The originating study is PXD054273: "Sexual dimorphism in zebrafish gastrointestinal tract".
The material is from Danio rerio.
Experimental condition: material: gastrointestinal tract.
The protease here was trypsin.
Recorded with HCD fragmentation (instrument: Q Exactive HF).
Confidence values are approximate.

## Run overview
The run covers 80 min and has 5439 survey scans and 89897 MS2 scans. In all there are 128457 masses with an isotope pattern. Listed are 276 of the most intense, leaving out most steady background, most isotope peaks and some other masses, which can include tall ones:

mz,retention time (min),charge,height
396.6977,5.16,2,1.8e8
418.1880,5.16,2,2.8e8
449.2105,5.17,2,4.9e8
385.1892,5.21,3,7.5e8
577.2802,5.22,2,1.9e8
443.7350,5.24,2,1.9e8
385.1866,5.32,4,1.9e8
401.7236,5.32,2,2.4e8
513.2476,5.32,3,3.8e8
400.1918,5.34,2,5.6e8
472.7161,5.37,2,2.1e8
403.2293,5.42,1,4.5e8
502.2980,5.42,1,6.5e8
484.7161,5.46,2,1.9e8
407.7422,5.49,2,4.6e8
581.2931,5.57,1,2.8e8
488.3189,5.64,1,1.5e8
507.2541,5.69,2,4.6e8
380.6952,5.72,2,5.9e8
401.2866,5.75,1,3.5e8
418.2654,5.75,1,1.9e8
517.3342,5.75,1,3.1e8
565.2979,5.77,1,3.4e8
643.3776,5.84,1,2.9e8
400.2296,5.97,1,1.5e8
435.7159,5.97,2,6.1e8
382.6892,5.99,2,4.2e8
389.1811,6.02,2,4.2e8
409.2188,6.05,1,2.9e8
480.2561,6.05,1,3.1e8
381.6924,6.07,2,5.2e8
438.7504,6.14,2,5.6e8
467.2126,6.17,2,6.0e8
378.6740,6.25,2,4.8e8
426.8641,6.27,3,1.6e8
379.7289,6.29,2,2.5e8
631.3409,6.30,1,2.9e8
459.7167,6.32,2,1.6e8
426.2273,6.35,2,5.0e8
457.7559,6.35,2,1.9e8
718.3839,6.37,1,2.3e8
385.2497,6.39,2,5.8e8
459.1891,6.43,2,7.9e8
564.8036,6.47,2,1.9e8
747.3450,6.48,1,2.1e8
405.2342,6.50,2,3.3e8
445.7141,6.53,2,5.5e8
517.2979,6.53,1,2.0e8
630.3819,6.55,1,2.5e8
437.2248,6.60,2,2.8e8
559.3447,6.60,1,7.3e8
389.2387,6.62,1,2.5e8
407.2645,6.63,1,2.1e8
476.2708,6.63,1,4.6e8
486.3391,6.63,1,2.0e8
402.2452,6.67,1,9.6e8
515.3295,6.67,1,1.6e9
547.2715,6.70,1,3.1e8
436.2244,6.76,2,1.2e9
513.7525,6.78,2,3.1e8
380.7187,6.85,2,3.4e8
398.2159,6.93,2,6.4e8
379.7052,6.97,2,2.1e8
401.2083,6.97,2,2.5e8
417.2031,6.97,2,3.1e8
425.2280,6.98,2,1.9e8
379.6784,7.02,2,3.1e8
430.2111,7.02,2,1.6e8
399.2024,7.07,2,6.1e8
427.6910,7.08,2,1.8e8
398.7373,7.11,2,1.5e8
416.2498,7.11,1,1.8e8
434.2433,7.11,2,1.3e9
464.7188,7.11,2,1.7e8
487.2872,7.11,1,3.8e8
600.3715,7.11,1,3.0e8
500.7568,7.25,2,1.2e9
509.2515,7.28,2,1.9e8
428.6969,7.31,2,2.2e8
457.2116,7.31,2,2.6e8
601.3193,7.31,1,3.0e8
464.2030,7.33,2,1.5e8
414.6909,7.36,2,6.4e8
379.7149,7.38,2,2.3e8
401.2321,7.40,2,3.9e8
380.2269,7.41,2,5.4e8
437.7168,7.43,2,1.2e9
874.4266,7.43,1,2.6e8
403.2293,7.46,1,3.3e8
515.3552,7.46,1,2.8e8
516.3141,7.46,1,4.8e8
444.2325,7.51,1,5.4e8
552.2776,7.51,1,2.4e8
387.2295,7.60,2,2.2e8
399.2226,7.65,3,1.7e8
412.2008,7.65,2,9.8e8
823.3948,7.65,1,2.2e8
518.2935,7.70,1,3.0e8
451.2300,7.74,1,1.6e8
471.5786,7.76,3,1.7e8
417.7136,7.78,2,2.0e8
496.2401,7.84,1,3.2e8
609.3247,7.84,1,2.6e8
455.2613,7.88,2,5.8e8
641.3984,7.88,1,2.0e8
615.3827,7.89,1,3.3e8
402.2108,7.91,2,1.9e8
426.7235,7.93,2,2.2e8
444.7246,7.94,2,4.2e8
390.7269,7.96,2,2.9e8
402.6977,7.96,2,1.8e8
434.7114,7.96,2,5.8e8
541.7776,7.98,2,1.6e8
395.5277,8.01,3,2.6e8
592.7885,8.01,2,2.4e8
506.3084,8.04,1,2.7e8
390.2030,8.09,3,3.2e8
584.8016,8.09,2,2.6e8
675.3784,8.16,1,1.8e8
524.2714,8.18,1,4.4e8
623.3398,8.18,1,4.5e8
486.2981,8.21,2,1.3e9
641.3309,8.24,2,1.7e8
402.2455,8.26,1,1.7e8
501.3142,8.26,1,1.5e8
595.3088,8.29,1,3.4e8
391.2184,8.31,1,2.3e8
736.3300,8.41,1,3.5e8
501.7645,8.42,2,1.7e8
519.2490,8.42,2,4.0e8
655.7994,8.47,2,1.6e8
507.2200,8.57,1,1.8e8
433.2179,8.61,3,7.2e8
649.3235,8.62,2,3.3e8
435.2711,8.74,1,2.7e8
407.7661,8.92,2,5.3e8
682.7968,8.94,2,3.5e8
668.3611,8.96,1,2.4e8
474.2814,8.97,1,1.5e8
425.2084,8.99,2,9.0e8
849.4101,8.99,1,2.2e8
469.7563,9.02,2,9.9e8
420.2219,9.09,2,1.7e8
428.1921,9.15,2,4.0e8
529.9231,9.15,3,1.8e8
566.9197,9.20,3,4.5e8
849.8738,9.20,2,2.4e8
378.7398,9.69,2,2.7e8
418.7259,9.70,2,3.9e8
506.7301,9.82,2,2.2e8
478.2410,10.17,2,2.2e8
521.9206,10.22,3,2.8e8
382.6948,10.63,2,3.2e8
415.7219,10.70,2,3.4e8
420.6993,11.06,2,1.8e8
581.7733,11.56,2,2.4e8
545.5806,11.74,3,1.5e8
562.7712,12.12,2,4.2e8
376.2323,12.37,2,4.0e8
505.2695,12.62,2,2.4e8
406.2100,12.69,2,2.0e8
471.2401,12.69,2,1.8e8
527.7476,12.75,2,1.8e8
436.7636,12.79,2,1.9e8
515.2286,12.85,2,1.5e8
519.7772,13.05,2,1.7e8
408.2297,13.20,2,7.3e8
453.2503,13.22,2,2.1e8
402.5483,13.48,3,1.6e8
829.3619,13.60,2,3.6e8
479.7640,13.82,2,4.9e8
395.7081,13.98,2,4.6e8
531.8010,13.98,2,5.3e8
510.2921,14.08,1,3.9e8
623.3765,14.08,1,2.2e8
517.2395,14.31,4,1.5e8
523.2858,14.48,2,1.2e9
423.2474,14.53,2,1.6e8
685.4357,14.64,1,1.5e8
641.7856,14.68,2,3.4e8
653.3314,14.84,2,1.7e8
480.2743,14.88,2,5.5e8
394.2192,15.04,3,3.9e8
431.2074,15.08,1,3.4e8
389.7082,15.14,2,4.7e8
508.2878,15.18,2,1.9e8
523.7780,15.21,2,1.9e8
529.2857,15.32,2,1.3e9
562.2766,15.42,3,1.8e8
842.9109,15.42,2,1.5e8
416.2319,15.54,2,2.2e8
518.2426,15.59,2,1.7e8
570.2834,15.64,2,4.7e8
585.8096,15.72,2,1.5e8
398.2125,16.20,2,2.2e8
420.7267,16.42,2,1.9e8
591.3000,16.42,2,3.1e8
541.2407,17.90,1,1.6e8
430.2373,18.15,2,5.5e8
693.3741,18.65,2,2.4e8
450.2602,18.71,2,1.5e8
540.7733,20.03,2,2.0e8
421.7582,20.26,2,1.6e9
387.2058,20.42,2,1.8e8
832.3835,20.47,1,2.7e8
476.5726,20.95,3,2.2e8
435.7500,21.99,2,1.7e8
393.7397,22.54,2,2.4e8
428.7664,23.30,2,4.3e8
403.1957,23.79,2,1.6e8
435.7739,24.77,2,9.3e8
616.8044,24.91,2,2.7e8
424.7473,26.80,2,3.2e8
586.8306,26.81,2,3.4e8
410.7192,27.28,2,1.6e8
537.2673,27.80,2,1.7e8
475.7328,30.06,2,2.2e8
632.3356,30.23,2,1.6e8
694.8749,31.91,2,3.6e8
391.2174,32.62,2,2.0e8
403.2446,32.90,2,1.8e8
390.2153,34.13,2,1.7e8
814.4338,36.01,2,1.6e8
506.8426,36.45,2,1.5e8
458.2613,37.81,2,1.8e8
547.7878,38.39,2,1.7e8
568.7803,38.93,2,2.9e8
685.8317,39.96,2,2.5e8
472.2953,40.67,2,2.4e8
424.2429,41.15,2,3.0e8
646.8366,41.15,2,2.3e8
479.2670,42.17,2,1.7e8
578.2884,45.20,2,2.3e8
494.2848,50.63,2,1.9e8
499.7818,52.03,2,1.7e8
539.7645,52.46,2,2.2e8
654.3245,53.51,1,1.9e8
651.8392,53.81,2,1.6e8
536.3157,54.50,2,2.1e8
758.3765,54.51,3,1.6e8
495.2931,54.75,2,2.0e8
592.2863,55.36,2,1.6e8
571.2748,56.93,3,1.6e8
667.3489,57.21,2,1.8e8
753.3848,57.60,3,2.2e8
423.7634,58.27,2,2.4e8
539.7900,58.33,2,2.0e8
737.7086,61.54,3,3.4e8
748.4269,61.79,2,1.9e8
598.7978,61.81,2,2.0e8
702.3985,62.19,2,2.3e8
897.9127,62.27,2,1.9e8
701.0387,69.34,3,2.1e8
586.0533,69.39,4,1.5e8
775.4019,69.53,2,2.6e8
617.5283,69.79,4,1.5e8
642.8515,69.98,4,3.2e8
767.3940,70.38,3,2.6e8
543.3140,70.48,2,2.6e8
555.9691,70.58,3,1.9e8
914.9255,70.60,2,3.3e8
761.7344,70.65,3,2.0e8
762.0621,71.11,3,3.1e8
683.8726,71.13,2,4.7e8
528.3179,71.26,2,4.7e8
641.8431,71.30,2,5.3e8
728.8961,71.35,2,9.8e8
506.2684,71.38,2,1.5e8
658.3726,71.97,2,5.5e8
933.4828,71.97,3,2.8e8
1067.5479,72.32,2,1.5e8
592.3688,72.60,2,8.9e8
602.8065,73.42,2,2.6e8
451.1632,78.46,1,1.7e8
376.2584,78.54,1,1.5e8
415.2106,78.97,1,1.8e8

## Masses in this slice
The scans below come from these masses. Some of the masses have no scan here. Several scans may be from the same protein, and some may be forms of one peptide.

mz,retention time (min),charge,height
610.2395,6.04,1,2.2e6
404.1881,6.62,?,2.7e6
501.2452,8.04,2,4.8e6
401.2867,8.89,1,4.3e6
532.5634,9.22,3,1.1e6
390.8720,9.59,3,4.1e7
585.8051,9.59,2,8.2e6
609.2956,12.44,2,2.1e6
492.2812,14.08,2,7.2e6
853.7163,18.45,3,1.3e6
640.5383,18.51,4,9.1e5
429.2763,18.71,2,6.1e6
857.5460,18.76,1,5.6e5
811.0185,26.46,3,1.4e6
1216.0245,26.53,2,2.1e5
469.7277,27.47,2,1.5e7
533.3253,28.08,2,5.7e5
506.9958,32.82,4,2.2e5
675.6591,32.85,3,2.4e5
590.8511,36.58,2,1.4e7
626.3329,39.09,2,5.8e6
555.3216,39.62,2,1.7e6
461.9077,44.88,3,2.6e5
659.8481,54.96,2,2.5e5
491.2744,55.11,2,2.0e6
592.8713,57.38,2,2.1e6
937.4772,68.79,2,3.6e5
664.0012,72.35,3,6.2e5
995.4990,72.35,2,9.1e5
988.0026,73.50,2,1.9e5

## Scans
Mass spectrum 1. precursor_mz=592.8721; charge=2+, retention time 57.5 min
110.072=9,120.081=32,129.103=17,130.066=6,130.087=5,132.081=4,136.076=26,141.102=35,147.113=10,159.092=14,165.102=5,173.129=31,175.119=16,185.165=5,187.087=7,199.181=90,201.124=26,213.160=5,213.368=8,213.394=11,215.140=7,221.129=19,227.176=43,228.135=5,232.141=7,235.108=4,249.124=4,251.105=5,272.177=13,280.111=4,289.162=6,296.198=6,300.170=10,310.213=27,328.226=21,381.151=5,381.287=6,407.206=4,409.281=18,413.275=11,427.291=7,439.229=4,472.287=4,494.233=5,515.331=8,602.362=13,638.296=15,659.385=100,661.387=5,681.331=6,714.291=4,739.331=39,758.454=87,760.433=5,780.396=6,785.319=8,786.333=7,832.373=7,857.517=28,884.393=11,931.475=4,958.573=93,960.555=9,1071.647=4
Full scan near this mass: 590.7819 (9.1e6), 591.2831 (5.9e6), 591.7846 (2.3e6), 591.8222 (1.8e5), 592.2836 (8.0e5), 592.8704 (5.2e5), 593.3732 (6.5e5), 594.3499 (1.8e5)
Proposed peptide: IITVVGSGLIGR
Confidence in the match: confident
Other candidates: nothing close
Ions assigned: 659.385 y7+ | 958.573 y10+ | 199.181 a2+ | 758.454 y8+ | 227.176 b2+ | 173.129 int(TV-CO) | 857.517 y9+ | 310.213 b3-H2O+ | 201.124 int(TV) | 328.226 b3+ | 409.281 b4-H2O+ | 175.119 y1+ | 602.362 y6+ | 413.275 int(ITVV) | 515.331 y5+ | 427.291 b4+ | 215.140 int(IT) | 232.141 y2+ | 1071.647 y11+

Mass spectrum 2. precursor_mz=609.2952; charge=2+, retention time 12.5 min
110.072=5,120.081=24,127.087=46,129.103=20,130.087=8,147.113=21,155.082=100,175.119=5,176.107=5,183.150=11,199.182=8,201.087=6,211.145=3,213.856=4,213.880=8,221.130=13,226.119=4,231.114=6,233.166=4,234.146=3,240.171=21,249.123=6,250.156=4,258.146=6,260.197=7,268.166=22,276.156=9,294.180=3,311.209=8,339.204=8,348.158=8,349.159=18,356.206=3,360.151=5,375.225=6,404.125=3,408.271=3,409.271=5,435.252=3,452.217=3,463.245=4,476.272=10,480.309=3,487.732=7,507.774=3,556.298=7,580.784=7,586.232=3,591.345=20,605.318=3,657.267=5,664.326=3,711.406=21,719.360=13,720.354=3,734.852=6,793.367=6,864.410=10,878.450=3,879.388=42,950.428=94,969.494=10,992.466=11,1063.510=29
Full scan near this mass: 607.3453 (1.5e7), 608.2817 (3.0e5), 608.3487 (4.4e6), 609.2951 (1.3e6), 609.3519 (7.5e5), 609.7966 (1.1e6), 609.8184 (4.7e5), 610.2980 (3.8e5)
Proposed peptide: GPIAC[+57.0215]NETVEK
Confidence in the match: confident
Other candidates: nothing close
Ions assigned: 155.082 b2+ | 950.428 y8+ | 127.087 a2+ | 879.388 y7+ | 1063.510 y9+ | 268.166 b3+ | 147.113 y1+ | 240.171 a3+ | 129.103 y1-H2O+ | 719.360 y6+ | 183.150 int(PI-CO) | 476.272 y4+ | 276.156 y2+ | 339.204 b4+ | 311.209 a4+ | 130.087 y1-NH3+ | 580.784 y10++ | 258.146 y2-H2O+ | 375.225 y3+ | 250.156 b3-H2O+ | 211.145 int(PI) | 404.125 int(C[+57.0215]NE) | 605.318 y5+

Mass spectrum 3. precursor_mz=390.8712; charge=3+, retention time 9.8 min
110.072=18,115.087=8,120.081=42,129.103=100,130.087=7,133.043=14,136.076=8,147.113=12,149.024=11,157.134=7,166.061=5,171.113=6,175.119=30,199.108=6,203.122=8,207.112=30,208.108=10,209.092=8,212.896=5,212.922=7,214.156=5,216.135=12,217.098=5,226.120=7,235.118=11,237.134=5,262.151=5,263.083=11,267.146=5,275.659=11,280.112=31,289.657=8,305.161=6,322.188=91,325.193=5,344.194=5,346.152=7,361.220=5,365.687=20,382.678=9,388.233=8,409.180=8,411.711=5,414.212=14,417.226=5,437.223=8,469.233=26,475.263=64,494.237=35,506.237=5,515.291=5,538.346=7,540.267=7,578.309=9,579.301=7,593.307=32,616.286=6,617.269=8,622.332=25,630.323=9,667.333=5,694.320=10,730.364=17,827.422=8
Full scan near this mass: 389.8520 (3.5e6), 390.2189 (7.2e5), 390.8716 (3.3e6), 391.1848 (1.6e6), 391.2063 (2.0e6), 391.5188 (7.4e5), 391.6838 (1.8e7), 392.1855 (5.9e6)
Proposed peptide: SKQPHVGDFR
Confidence in the match: confident
Other candidates: nothing close
Ions assigned: 322.188 y2+ | 120.081 imm(F) | 494.237 y4+ | 593.307 y5+ | 175.119 y1+ | 469.233 y8-H2O++ | 365.687 y6++ | 110.072 imm(H) | 730.364 y6+ | 414.212 y7++ | 216.135 b2+ | 235.118 int(PH) | 578.309 b5+ | 827.422 y7+ | 289.657 b5++ | 226.120 int(QP) | 199.108 b2-NH3+ | 305.161 y2-NH3+ | 344.194 b3+ | 506.237 int(PHVGD) | 237.134 int(HV)

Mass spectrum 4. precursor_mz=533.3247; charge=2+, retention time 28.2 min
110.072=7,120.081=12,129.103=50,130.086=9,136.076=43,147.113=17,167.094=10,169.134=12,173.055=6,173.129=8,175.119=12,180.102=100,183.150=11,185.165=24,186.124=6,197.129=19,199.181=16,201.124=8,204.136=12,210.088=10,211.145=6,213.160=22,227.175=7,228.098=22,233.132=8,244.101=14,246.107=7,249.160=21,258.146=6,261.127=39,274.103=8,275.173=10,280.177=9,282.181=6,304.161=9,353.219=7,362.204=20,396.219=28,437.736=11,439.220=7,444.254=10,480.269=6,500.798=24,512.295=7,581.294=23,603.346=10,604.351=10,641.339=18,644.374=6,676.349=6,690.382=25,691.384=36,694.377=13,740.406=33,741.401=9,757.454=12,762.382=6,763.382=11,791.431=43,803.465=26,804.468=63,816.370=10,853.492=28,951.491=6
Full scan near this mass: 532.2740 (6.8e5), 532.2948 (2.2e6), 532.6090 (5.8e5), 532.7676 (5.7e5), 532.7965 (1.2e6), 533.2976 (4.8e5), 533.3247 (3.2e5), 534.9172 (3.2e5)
Proposed peptide: VLIVELHSR
Confidence in the match: fairly confident
Other candidates: nothing close
Ions assigned: 740.406 y6+ | 853.492 y7+ | 185.165 a2+ | 213.160 b2+ | 641.339 y5+ | 175.119 y1+ | 512.295 y4+ | 110.072 imm(H)
Looks chimeric with: LM[+15.9949]LSAAVSAGK (2+, m/z 532.29): 147.113 y1+ | 204.136 y2+ | 261.127 b2+ | 275.173 y3+ | 362.204 y4+ | 603.346 y7+ | 690.382 y8+ | 803.465 y9+

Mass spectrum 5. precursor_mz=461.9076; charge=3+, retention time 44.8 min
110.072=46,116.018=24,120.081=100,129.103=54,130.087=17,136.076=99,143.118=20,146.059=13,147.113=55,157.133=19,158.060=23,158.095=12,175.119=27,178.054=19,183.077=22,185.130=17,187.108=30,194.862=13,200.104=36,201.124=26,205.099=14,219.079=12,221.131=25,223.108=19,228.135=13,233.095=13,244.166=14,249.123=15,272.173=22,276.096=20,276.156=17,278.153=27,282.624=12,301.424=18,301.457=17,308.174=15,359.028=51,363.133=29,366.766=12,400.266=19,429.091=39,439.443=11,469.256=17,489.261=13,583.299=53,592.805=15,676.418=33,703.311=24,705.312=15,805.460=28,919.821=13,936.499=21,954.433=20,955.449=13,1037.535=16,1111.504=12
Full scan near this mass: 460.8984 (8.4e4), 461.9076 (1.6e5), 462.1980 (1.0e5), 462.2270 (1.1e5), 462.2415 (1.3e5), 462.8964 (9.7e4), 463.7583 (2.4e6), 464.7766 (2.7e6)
Proposed peptide: AQFTMEYLKPR
Confidence in the match: confident
Other candidates: nothing close
Ions assigned: 120.081 imm(F) | 136.076 imm(Y) | 200.104 b2+ | 676.418 y5+ | 805.460 y6+ | 175.119 y1+ | 272.173 y2+ | 183.077 b2-NH3+ | 936.499 y7+ | 400.266 y3+ | 1037.535 y8+ | 592.805 y9++ | 158.095 y1-NH3+

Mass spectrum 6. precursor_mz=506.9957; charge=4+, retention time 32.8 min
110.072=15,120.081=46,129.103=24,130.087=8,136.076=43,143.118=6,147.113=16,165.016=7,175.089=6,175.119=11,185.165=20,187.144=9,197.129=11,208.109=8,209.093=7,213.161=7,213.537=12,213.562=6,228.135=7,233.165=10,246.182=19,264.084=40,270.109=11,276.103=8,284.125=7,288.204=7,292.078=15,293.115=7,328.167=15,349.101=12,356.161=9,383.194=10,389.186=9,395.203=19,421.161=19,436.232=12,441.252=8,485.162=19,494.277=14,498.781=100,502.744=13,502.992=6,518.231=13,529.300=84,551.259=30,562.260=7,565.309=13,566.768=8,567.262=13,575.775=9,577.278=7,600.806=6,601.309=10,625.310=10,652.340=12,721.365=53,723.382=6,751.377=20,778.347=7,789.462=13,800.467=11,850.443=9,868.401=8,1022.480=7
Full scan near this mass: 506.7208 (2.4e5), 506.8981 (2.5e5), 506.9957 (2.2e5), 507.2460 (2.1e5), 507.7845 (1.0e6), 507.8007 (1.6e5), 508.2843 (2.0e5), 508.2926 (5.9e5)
Proposed peptide: QLVH[+57.0215]ELDQHQYC[+57.0215]ELR
Confidence in the match: doubtful
Other candidates: [+57.0215]-QLVHELDQHQYC[+57.0215]ELR, doubtful; QLVHELD[+57.0215]QHQYC[+57.0215]ELR, doubtful; QLVHE[+57.0215]LDQHQYC[+57.0215]ELR, doubtful
Ions assigned for the first candidate: 136.076 imm(Y) | 110.072 imm(H) | 502.744 precursor-NH3++++ | 567.262 y8++ | 175.119 y1+ | 868.401 y6+ | 288.204 y2+ | 562.260 y12+++ | 577.278 y4+ | 502.992 precursor-NH3++++ isotope

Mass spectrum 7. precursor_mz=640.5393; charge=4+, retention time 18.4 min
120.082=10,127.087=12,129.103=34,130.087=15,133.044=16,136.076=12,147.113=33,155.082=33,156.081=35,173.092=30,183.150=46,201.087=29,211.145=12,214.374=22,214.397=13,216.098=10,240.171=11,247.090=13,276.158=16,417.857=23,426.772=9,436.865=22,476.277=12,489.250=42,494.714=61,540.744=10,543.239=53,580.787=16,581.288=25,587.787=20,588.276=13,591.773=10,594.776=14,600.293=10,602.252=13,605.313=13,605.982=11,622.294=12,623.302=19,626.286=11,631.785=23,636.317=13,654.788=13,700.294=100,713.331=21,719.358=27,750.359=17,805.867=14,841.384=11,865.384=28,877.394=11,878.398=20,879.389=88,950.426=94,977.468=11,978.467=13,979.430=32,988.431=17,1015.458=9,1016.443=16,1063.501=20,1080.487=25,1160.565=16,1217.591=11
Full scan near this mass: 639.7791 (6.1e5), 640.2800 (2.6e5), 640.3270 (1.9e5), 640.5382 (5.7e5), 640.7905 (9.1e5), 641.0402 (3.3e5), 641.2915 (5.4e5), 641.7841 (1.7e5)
Against scan 2, this peptide measures about 1341.55 Da heavier. Shared peaks include that scan's y2+, y4+, y5+, y6+, y7+, y8+, y9+ and y10++.
Proposed peptide: KDKEDEDAGPPC[+57.0215]GPIAC[+57.0215]NETVEK
Confidence in the match: confident
Other candidates: nothing close
Ions assigned: 700.294 b13++ | 950.426 y8+ | 879.389 y7+ | 494.714 b9++ | 543.239 b10++ | 183.150 int(PI-CO) | 129.103 y1-H2O+ | 147.113 y1+ | 155.082 int(GP) | 719.358 y6+ | 1063.501 y9+ | 988.431 b9+ | 1160.565 y10+ | 580.787 y10++ | 276.158 y2+ | 133.044 imm(C(cam)) | 130.087 y1-NH3+ | 805.867 y15-H2O++ | 588.276 y5-NH3+ | 605.313 y5+ | 127.087 int(GP-CO) | 211.145 int(PI) | 476.277 y4+ | 1217.591 y11+ | 841.384 y16-H2O++ | 600.293 y11-H2O++ | 591.773 b11++

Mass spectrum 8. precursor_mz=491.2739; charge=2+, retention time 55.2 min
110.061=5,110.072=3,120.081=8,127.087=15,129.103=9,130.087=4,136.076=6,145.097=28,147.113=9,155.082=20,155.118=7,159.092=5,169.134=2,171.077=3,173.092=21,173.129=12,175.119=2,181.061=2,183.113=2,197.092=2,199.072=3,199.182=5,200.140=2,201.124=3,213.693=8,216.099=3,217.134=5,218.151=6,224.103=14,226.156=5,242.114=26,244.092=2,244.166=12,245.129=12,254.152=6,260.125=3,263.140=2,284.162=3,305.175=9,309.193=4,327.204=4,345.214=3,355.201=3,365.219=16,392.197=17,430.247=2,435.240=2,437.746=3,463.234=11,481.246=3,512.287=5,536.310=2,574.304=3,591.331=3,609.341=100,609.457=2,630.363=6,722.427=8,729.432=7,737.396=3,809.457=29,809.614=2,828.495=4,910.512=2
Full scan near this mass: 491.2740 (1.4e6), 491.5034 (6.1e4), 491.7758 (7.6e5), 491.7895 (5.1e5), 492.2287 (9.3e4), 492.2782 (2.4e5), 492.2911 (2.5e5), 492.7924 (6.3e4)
Proposed peptide: ATSIPFFAK
Confidence in the match: confident
Other candidates: nothing close
Ions assigned: 609.341 y5+ | 809.457 y7+ | 145.097 a2+ | 242.114 b3-H2O+ | 173.092 b2+ | 155.082 b2-H2O+ | 392.197 int(PFF) | 365.219 y3+ | 245.129 int(PF) | 463.234 int(PFFA) | 129.103 y1-H2O+ | 147.113 y1+ | 305.175 y5++ | 120.081 imm(F) | 722.427 y6+ | 218.151 y2+ | 217.134 int(PF-CO) | 512.287 y4+ | 130.087 y1-NH3+ | 260.125 b3+ | 201.124 y2-NH3+ | 355.201 b4-H2O+ | 200.140 y2-H2O+ | 910.512 y8+
Looks chimeric with: GPVVSLWPK (2+, m/z 491.79): 244.166 y2+ | 254.152 b3+ | 430.247 y3+ | 630.363 y5+ | 729.432 y6+ | 828.495 y7+

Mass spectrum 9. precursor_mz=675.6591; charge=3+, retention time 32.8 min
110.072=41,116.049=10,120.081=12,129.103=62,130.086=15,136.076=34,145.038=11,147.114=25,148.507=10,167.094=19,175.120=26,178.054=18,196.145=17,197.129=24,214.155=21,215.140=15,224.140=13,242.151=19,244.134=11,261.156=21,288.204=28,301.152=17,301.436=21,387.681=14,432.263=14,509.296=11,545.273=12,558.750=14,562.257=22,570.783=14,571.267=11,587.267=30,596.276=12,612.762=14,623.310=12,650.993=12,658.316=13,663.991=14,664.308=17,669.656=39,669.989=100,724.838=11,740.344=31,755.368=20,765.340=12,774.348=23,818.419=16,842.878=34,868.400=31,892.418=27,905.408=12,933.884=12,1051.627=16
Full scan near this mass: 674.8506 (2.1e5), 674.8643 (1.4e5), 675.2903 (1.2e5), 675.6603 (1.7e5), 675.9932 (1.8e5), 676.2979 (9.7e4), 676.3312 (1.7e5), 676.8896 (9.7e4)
Proposed peptide: QLVHELDQH[+57.0215]QYC[+57.0215]ELR
Confidence in the match: tentative
Other candidates: QLVHELD[+57.0215]QHQYC[+57.0215]ELR, doubtful; QLVHE[+57.0215]LDQHQYC[+57.0215]ELR, doubtful; QLVH[+57.0215]ELDQHQYC[+57.0215]ELR, doubtful
Ions assigned for the first candidate: 669.989 precursor-NH3+++ | 110.072 imm(H) | 669.656 precursor-H2O+++ | 136.076 imm(Y) | 842.878 y12++ | 868.400 y6+ | 740.344 y5+ | 587.267 y8-NH3++ | 288.204 y2+ | 892.418 y13++ | 175.120 y1+ | 774.348 y11++ | 562.257 y12+++ | 214.155 a2+ | 242.151 b2+ | 818.419 b7-NH3+ | 570.783 b9-NH3++ | 224.140 b2-H2O+ | 765.340 y11-H2O++

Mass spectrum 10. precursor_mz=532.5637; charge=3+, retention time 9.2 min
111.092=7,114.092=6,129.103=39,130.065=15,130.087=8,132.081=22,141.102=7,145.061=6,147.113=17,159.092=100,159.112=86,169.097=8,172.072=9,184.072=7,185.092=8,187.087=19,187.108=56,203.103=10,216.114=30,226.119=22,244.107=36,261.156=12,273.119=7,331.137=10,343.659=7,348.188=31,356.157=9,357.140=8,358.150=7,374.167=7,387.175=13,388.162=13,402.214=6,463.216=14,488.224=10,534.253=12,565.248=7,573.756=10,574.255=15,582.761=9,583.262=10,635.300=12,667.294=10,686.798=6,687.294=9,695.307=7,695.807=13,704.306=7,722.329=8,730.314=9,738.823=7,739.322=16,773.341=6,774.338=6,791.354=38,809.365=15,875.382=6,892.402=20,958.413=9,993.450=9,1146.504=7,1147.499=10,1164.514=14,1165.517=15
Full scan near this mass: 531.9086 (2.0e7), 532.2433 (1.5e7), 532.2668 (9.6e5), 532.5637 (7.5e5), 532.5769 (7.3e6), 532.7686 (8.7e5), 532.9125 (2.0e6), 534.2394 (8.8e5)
Proposed peptide: not identified

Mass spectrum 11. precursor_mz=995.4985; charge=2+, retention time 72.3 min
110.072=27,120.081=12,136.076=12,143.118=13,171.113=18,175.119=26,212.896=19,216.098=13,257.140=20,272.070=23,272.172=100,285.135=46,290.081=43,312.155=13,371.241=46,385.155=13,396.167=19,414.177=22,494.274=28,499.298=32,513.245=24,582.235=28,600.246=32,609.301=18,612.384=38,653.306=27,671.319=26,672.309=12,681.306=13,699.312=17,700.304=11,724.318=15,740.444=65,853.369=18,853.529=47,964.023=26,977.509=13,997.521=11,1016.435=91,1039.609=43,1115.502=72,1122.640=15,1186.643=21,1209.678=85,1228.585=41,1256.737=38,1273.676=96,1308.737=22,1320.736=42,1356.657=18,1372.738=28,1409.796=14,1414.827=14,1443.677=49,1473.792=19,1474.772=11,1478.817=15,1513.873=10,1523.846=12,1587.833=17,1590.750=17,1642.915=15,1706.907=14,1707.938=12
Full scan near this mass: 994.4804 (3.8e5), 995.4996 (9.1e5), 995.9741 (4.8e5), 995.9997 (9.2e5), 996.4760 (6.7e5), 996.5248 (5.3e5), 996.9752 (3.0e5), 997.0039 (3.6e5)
Proposed peptide: EC[+57.0215]LNTVSM[+15.9949]WIQLQVPR
Confidence in the match: confident
Other candidates: nothing close
Ions assigned: 272.172 y2+ | 1273.676 y10+ | 1209.678 y10-CH4SO+ | 740.444 y6+ | 853.529 y7+ | 371.241 y3+ | 1039.609 y8+ | 290.081 b2+ | 612.384 y5+ | 499.298 y4+ | 600.246 b5-H2O+ | 1372.738 y11+ | 175.119 y1+ | 272.070 b2-H2O+ | 1308.737 y11-CH4SO+ | 1186.643 y9+ | 1473.792 y12+ | 699.312 b6-H2O+ | 1587.833 y13+ | 1122.640 y9-CH4SO+ | 1409.796 y12-CH4SO+ | 385.155 b3-H2O+ | 1523.846 y13-CH4SO+ | 700.304 b6-NH3+
Looks chimeric with: GLETFSQLVYEDDYGVR (2+, m/z 995.98): 171.113 b2+ | 494.274 y4+ | 609.301 y5+ | 853.369 y7+ | 1016.435 y8+ | 1115.502 y9+ | 1228.585 y10+ | 1443.677 y12+ | 1590.750 y13+

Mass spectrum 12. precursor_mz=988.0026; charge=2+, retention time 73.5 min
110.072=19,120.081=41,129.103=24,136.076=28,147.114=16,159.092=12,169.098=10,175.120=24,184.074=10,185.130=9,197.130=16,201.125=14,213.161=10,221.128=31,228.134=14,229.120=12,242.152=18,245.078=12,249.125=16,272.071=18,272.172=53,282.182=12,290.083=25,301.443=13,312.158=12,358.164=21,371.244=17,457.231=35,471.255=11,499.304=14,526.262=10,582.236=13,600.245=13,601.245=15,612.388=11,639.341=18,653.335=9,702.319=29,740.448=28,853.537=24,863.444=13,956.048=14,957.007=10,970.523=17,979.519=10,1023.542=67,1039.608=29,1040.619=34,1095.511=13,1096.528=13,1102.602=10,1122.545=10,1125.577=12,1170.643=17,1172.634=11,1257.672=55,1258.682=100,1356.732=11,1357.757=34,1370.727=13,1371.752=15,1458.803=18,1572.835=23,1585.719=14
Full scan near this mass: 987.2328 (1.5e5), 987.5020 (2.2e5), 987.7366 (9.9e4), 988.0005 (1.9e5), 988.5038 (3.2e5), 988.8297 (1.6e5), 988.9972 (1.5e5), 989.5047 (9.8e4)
Proposed peptide: EC[+57.0215]LNTVSMWIQLQVPR selected as M+1
Confidence in the match: confident
Other candidates: nothing close
Ions assigned: 1258.682 y10+ isotope | 1257.672 y10+ | 272.172 y2+ | 1040.619 y8+ isotope | 1039.608 y8+ | 740.448 y6+ | 290.083 b2+ | 175.120 y1+ | 853.537 y7+ | 272.071 b2-H2O+ | 1170.643 y9+ | 371.244 y3+ | 601.245 b5-NH3+ | 499.304 y4+ | 600.245 b5-H2O+ | 159.092 imm(W) | 612.388 y5+ | 1356.732 y11+

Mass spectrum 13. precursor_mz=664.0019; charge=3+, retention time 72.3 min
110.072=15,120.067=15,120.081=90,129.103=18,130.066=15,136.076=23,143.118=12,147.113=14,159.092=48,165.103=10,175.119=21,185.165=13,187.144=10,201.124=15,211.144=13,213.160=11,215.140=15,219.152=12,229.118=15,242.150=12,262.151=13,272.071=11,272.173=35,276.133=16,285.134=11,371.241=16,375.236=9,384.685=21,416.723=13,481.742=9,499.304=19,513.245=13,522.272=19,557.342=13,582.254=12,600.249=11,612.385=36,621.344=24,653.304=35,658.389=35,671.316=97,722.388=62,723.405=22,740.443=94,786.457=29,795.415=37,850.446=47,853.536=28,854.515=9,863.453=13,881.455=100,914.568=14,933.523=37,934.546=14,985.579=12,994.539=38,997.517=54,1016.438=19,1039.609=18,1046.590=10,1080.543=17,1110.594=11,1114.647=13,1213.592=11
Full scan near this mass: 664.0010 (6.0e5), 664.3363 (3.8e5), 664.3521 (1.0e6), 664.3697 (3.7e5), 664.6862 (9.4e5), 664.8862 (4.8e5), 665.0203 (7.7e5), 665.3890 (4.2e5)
Same neutral mass as scan 11, at another charge and at about the same time. Shared peaks include scan 11's y1+, y2+, y3+, y4+, y5+, y6+, y7+ and y8+.
Proposed peptide: EC[+57.0215]LNTVSM[+15.9949]WIQLQVPR
Confidence in the match: confident
Other candidates: nothing close
Ions assigned: 740.443 y6+ | 159.092 imm(W) | 612.385 y5+ | 272.173 y2+ | 853.536 y7+ | 175.119 y1+ | 499.304 y4+ | 1039.609 y8+ | 371.241 y3+ | 272.071 b2-H2O+ | 600.249 b5-H2O+
Looks chimeric with: HFEVSAPLIFQTVM[+15.9949]ISR (3+, m/z 664.35): 262.151 y2+ | 285.134 b2+ | 375.236 y3+ | 513.245 b4+ | 522.272 y4+ | 621.344 y5+ | 671.316 b6+ | 722.388 y6+ | 850.446 y7+ | 881.455 b8+ | 994.539 b9+ | 997.517 y8+ | 1110.594 y9+

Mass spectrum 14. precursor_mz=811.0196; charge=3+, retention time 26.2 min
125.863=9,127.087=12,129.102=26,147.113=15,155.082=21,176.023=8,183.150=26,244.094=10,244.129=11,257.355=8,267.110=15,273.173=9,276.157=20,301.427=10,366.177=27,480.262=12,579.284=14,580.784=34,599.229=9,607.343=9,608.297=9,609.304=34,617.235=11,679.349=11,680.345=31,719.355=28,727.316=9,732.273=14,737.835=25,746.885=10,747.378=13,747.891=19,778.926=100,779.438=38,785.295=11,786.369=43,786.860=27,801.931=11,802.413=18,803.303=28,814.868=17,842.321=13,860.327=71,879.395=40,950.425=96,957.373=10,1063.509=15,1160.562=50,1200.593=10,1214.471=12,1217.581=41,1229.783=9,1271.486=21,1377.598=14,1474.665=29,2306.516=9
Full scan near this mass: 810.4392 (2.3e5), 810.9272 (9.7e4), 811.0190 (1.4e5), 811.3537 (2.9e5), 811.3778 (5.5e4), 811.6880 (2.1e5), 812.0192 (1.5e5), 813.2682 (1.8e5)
Relative to scan 7, this peptide measures about 128.09 Da lighter. The peaks in common include scan 7's y2+, y6+, y7+, y8+, y9+, y10+, y10++ and y11+. Shifted by that mass: that scan's b9+ to 860.327 (b8+ here).
Proposed peptide: DKEDEDAGPPC[+57.0215]GPIAC[+57.0215]NETVEK
Confidence in the match: confident
Other candidates: nothing close
Ions assigned: 950.425 y8+ | 860.327 b8+ | 1160.562 y10+ | 786.369 y14++ | 1217.581 y11+ | 879.395 y7+ | 580.784 y10++ | 609.304 y11++ | 1474.665 y13+ | 803.303 b7+ | 719.355 y6+ | 129.102 y1-H2O+ | 737.835 y13++ | 155.082 int(GP) | 1271.486 b12+ | 276.157 y2+ | 814.868 y15++ | 147.113 y1+ | 1063.509 y9+ | 1377.598 y12+ | 732.273 b6+ | 842.321 b8-H2O+ | 127.087 int(GP-CO) | 1214.471 b11+ | 244.129 b2+ | 617.235 b5+ | 785.295 b7-H2O+ | 957.373 b9+ | 244.094 int(NE) | 599.229 b5-H2O+

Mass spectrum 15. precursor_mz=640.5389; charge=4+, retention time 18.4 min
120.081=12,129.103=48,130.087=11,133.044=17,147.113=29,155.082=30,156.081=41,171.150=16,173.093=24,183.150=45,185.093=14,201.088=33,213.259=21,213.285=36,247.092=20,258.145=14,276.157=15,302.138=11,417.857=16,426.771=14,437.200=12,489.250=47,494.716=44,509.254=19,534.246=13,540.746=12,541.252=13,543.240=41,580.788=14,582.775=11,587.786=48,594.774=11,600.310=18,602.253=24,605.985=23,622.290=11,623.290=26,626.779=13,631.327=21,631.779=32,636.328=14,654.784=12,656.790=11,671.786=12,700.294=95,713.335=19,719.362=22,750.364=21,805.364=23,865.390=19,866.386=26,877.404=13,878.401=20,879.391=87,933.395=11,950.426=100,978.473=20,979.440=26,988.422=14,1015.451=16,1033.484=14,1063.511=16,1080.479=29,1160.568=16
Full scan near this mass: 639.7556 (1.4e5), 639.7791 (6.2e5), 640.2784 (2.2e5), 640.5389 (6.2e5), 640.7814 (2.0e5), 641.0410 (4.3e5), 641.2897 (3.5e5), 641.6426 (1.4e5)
Same precursor as scan 7 and at about the same time. Recurring here: that scan's y1+, y2+, y6+, y7+, y8+, y9+, y10+ and y10++.
Proposed peptide: KDKEDEDAGPPC[+57.0215]GPIAC[+57.0215]NETVEK
Confidence in the match: fairly confident
Other candidates: nothing close
Ions assigned: 950.426 y8+ | 700.294 b13++ | 879.391 y7+ | 129.103 y1-H2O+ | 494.716 b9++ | 543.240 b10++ | 147.113 y1+ | 805.364 b15++ | 719.362 y6+ | 133.044 imm(C(cam)) | 1063.511 y9+ | 1160.568 y10+ | 276.157 y2+ | 988.422 b9+ | 580.788 y10++ | 258.145 y2-H2O+ | 671.786 b12++ | 130.087 y1-NH3+ | 933.395 y8-NH3+

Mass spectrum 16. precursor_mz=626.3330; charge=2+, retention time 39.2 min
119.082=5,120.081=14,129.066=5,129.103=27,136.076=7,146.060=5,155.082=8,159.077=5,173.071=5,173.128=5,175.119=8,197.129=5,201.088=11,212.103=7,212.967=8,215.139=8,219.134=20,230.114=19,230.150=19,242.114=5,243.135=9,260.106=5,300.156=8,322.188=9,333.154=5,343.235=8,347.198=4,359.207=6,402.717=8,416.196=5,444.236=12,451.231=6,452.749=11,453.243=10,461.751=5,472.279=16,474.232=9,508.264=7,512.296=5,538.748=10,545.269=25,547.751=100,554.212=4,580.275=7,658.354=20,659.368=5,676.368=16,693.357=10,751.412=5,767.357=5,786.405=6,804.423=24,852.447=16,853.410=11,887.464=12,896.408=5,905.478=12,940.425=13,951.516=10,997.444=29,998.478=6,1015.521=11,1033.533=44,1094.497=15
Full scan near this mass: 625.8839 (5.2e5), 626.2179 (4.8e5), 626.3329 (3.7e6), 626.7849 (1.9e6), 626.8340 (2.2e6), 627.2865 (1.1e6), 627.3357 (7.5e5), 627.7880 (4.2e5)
Proposed peptide: TKIEGFQTQIS
Confidence in the match: confident
Other candidates: nothing close
Ions assigned: 1033.533 b9+ | 804.423 b7+ | 219.134 y2+ | 658.354 b6-H2O+ | 230.150 b2+ | 676.368 b6+ | 472.279 b4+ | 120.081 imm(F) | 444.236 b8-H2O++ | 887.464 b8-H2O+ | 905.478 b8+ | 1015.521 b9-H2O+ | 453.243 b8++ | 402.717 b7++ | 343.235 b3+ | 300.156 int(IEG) | 508.264 b9-H2O++

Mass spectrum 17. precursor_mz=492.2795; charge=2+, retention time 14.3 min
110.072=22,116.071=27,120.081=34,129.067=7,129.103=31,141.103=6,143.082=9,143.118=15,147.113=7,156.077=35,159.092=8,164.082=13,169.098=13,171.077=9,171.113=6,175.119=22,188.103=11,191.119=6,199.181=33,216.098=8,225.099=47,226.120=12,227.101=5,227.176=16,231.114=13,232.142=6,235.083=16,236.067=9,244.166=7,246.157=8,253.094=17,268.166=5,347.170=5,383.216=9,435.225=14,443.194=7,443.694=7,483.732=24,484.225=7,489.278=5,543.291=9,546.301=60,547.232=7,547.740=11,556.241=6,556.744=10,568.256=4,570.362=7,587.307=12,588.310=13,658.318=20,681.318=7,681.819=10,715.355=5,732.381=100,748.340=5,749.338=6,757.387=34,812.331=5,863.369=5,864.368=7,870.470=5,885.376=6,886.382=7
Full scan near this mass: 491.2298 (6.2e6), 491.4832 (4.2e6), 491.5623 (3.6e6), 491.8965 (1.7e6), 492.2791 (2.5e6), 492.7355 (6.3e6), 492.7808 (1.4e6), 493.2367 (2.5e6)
Proposed peptide: LLVDANNPK
Confidence in the match: fairly confident
Other candidates: nothing close
Ions assigned: 757.387 y7+ | 199.181 a2+ | 129.103 y1-H2O+ | 658.318 y6+ | 227.176 b2+ | 543.291 y5+ | 147.113 y1+ | 244.166 y2+ | 870.470 y8+

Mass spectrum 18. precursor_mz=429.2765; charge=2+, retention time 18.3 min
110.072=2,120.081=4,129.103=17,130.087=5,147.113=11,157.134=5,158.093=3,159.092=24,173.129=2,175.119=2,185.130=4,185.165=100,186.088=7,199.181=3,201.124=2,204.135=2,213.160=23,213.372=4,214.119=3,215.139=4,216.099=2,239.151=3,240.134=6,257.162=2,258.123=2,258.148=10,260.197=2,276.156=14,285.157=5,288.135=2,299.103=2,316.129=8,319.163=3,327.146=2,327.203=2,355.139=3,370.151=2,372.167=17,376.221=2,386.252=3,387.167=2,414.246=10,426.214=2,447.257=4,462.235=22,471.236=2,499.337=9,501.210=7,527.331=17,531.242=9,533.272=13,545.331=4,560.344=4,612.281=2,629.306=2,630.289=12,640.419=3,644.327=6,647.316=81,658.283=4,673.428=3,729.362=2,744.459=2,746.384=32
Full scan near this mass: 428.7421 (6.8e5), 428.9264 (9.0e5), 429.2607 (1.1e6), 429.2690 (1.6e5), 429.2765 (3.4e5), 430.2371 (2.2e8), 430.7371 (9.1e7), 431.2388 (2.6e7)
Proposed peptide: LAIIATQK
Confidence in the match: fairly confident
Other candidates: nothing close
Ions assigned: 129.103 y1-H2O+ | 147.113 y1+ | 258.148 y2-NH3+ | 157.134 a2+ | 130.087 y1-NH3+ | 447.257 y4+ | 185.130 b2+ | 560.344 y5+ | 673.428 y6+ | 257.162 y2-H2O+ | 744.459 y7+ | 376.221 y3+

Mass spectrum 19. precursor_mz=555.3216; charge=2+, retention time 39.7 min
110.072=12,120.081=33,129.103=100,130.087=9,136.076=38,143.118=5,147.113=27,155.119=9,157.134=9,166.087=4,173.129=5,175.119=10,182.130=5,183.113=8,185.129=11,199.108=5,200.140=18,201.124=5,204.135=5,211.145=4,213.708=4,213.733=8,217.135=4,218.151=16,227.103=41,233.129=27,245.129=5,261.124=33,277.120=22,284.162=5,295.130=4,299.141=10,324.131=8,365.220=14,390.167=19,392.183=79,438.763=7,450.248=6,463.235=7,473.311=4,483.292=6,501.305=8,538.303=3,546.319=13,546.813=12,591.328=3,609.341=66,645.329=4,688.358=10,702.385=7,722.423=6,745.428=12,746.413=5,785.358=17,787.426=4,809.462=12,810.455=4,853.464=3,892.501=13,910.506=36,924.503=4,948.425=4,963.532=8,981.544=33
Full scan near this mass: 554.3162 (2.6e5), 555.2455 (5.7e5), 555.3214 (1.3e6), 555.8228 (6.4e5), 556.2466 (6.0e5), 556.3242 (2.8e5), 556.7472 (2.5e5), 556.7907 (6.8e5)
Against scan 8, the neutral mass is about 128.10 Da heavier. Recurring here: scan 8's y1+, y2+, y3+, y5+, y6+, y7+ and y8+.
Proposed peptide: KATSIPFFAK
Confidence in the match: confident
Other candidates: nothing close
Ions assigned: 129.103 y1-H2O+ | 609.341 y5+ | 910.506 y8+ | 981.544 y9+ | 120.081 imm(F) | 147.113 y1+ | 200.140 b2+ | 218.151 y2+ | 365.220 y3+ | 892.501 b8+ | 546.319 precursor-H2O++ | 809.462 y7+ | 745.428 b7+ | 546.813 precursor-NH3++ | 130.087 y1-NH3+ | 963.532 b9+ | 183.113 b2-NH3+ | 501.305 b5+ | 463.235 int(PFFA) | 722.423 y6+ | 483.292 b5-H2O+ | 284.162 b3-NH3+ | 182.130 b2-H2O+ | 201.124 y2-NH3+ | 473.311 a5+

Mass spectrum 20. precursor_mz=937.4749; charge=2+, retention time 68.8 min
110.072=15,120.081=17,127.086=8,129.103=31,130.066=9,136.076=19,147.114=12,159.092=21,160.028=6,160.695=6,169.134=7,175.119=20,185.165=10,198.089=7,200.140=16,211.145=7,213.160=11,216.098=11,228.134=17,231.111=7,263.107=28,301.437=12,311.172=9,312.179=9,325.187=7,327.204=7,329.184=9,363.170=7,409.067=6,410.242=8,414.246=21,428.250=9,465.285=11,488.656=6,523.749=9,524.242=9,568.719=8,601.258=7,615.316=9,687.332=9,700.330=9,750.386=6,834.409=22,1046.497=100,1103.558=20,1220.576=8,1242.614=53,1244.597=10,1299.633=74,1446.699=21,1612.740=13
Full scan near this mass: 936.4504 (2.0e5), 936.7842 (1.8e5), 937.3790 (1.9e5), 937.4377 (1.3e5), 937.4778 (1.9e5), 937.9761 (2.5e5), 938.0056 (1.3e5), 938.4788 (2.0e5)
Proposed peptide: VLNTFGPVPDFSGEPAAR
Confidence in the match: confident
Other candidates: nothing close
Ions assigned: 1046.497 y10+ | 1299.633 y13+ | 1242.614 y12+ | 834.409 y8+ | 1446.699 y14+ | 414.246 y4+ | 175.119 y1+ | 120.081 imm(F) | 228.134 int(LN) | 200.140 int(LN-CO) | 216.098 int(NT) | 213.160 b2+ | 185.165 a2+ | 523.749 y10++ | 329.184 int(LNT) | 428.250 b4+ | 311.172 int(LNT-H2O) | 615.316 b6-NH3+ | 410.242 b4-H2O+ | 198.089 int(NT-H2O) | 327.204 b3+

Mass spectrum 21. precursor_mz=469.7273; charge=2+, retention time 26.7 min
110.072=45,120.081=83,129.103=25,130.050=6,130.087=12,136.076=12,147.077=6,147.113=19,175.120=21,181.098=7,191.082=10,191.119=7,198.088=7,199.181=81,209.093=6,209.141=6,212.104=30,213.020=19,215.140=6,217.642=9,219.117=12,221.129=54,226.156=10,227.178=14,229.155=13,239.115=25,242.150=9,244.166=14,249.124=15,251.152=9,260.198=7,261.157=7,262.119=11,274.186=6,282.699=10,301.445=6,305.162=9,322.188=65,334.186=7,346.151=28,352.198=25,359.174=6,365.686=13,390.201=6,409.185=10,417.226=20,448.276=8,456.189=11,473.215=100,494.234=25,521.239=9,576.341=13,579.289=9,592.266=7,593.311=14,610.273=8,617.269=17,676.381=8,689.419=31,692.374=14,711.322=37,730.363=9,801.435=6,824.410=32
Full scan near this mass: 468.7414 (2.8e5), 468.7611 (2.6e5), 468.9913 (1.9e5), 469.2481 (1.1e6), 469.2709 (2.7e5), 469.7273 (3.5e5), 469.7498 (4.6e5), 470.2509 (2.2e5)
Relative to scan 3, this peptide measures about 232.15 Da lighter. Recurring here: that scan's y1+, y2+, y4+, y5+, y6+ and y6++. Moved by the same mass: that scan's b5+ to 346.151 (b3+ here).
Proposed peptide: [-17.0265]-QPHVGDFR
Confidence in the match: confident
Other candidates: nothing close
Ions assigned: 120.081 imm(F) | 322.188 y2+ | 110.072 imm(H) | 346.151 b3+ | 494.234 y4+ | 175.120 y1+ | 617.269 b6+ | 593.311 y5+ | 365.686 y6++ | 191.082 b2-H2O+ | 409.185 int(HVGD) | 305.162 y2-NH3+ | 730.363 y6+ | 334.186 int(PHV) | 181.098 a2+ | 209.093 b2+

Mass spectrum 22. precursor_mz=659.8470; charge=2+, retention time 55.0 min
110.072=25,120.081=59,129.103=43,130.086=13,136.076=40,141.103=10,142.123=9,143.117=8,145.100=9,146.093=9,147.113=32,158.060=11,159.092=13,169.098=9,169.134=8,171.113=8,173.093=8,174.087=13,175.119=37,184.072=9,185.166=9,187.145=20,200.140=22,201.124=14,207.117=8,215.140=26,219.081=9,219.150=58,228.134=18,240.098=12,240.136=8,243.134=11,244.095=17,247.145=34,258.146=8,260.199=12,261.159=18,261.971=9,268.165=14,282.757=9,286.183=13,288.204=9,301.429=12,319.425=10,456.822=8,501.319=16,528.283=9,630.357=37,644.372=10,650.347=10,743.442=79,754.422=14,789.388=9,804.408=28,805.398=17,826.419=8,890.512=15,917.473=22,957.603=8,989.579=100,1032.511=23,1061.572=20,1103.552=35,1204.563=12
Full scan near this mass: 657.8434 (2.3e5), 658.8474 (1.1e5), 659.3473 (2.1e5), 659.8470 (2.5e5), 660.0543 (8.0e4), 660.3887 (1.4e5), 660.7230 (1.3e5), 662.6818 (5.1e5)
Proposed peptide: LTADLC[+57.0215]DQILR selected as M+1
Confidence in the match: confident
Other candidates: nothing close
Ions assigned: 175.119 y1+ | 1103.552 y9+ | 804.408 y6+ | 215.140 b2+ | 1032.511 y8+ | 917.473 y7+ | 187.145 a2+ | 268.165 b3-H2O+ | 644.372 y5+ | 650.347 precursor-H2O++ | 288.204 y2+

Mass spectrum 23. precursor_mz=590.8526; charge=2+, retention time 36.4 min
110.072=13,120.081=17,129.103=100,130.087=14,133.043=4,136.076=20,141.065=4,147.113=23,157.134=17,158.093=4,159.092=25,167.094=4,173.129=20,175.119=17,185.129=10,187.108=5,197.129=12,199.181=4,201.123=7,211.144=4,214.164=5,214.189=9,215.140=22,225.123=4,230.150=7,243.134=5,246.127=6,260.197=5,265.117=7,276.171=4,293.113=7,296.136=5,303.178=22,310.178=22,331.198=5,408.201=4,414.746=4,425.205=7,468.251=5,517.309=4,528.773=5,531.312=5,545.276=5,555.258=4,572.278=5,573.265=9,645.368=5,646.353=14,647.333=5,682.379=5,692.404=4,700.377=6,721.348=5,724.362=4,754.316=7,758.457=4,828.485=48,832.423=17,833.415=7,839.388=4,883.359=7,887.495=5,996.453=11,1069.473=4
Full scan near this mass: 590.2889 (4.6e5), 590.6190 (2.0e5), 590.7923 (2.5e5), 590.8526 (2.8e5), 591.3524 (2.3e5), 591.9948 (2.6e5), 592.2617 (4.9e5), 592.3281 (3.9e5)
Proposed peptide: [-17.0265]-QIKPEIQTLK
Confidence in the match: confident
Other candidates: nothing close
Ions assigned: 129.103 y1-H2O+ | 828.485 y7+ | 147.113 y1+ | 130.087 y1-NH3+ | 197.129 a2+ | 260.197 y2+ | 414.746 y7++ | 692.404 b6+ | 225.123 b2+

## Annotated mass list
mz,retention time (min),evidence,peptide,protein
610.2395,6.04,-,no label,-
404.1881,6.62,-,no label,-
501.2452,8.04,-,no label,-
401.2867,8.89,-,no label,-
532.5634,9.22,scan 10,no label,-
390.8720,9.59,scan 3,SKQPHVGDFR,psme1
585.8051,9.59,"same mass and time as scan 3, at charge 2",SKQPHVGDFR,psme1
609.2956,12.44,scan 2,GPIAC[+57.0215]NETVEK,psme1
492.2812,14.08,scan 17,LLVDANNPK,polr2a
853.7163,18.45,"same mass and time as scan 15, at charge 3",KDKEDEDAGPPC[+57.0215]GPIAC[+57.0215]NETVEK,psme1
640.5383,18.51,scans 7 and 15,KDKEDEDAGPPC[+57.0215]GPIAC[+57.0215]NETVEK,psme1
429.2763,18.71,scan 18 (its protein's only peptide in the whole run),LAIIATQK,si:ch73-308m11.1 (rests on one peptide)
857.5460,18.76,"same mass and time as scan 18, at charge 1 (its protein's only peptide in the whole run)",LAIIATQK,si:ch73-308m11.1 (rests on one peptide)
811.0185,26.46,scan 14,DKEDEDAGPPC[+57.0215]GPIAC[+57.0215]NETVEK,psme1
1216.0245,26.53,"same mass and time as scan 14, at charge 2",DKEDEDAGPPC[+57.0215]GPIAC[+57.0215]NETVEK,psme1
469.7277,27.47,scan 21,[-17.0265]-QPHVGDFR,psme1
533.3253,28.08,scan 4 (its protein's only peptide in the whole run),VLIVELHSR,ugt5a2 (rests on one peptide)
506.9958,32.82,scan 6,QLVH[+57.0215]ELDQHQYC[+57.0215]ELR (only a guess),"psme1, if the peptide is right"
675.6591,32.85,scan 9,QLVHELDQH[+57.0215]QYC[+57.0215]ELR (only a guess),"psme1, if the peptide is right"
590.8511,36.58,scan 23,[-17.0265]-QIKPEIQTLK,psme1
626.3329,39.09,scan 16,TKIEGFQTQIS,psme1
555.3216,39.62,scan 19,KATSIPFFAK,dpyd
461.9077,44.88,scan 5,AQFTMEYLKPR,lama5
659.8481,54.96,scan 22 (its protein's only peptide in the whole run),LTADLC[+57.0215]DQILR selected as M+1,carmil1 (rests on one peptide)
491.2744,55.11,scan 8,ATSIPFFAK,dpyd
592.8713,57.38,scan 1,IITVVGSGLIGR,cryl1
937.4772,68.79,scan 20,VLNTFGPVPDFSGEPAAR,cryl1
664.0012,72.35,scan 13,EC[+57.0215]LNTVSM[+15.9949]WIQLQVPR,psme1
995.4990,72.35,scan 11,EC[+57.0215]LNTVSM[+15.9949]WIQLQVPR,psme1
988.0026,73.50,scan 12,EC[+57.0215]LNTVSMWIQLQVPR selected as M+1,psme1

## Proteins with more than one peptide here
- Scans 1 and 20: 2 peptides of L-gulonate 3-dehydrogenase (cryl1, Q0V973). These scans cover residues 8-19 and 263-280 of its 315 residues.
- Scans 2, 3, 7, 11, 12, 13, 14, 15, 16, 21 and 23: 8 peptides of Proteasome activator complex subunit 1 (psme1, Q9PTH5). These scans cover residues 87-109, 113-138, 162-172 and 186-195 of its 248 residues. Scans 6 and 9 may belong here too.
- Scans 8 and 19: 2 peptides of Dihydropyrimidine dehydrogenase [NADP(+)] (dpyd, Q6NYG8). These scans cover residues 700-709 of its 1022 residues.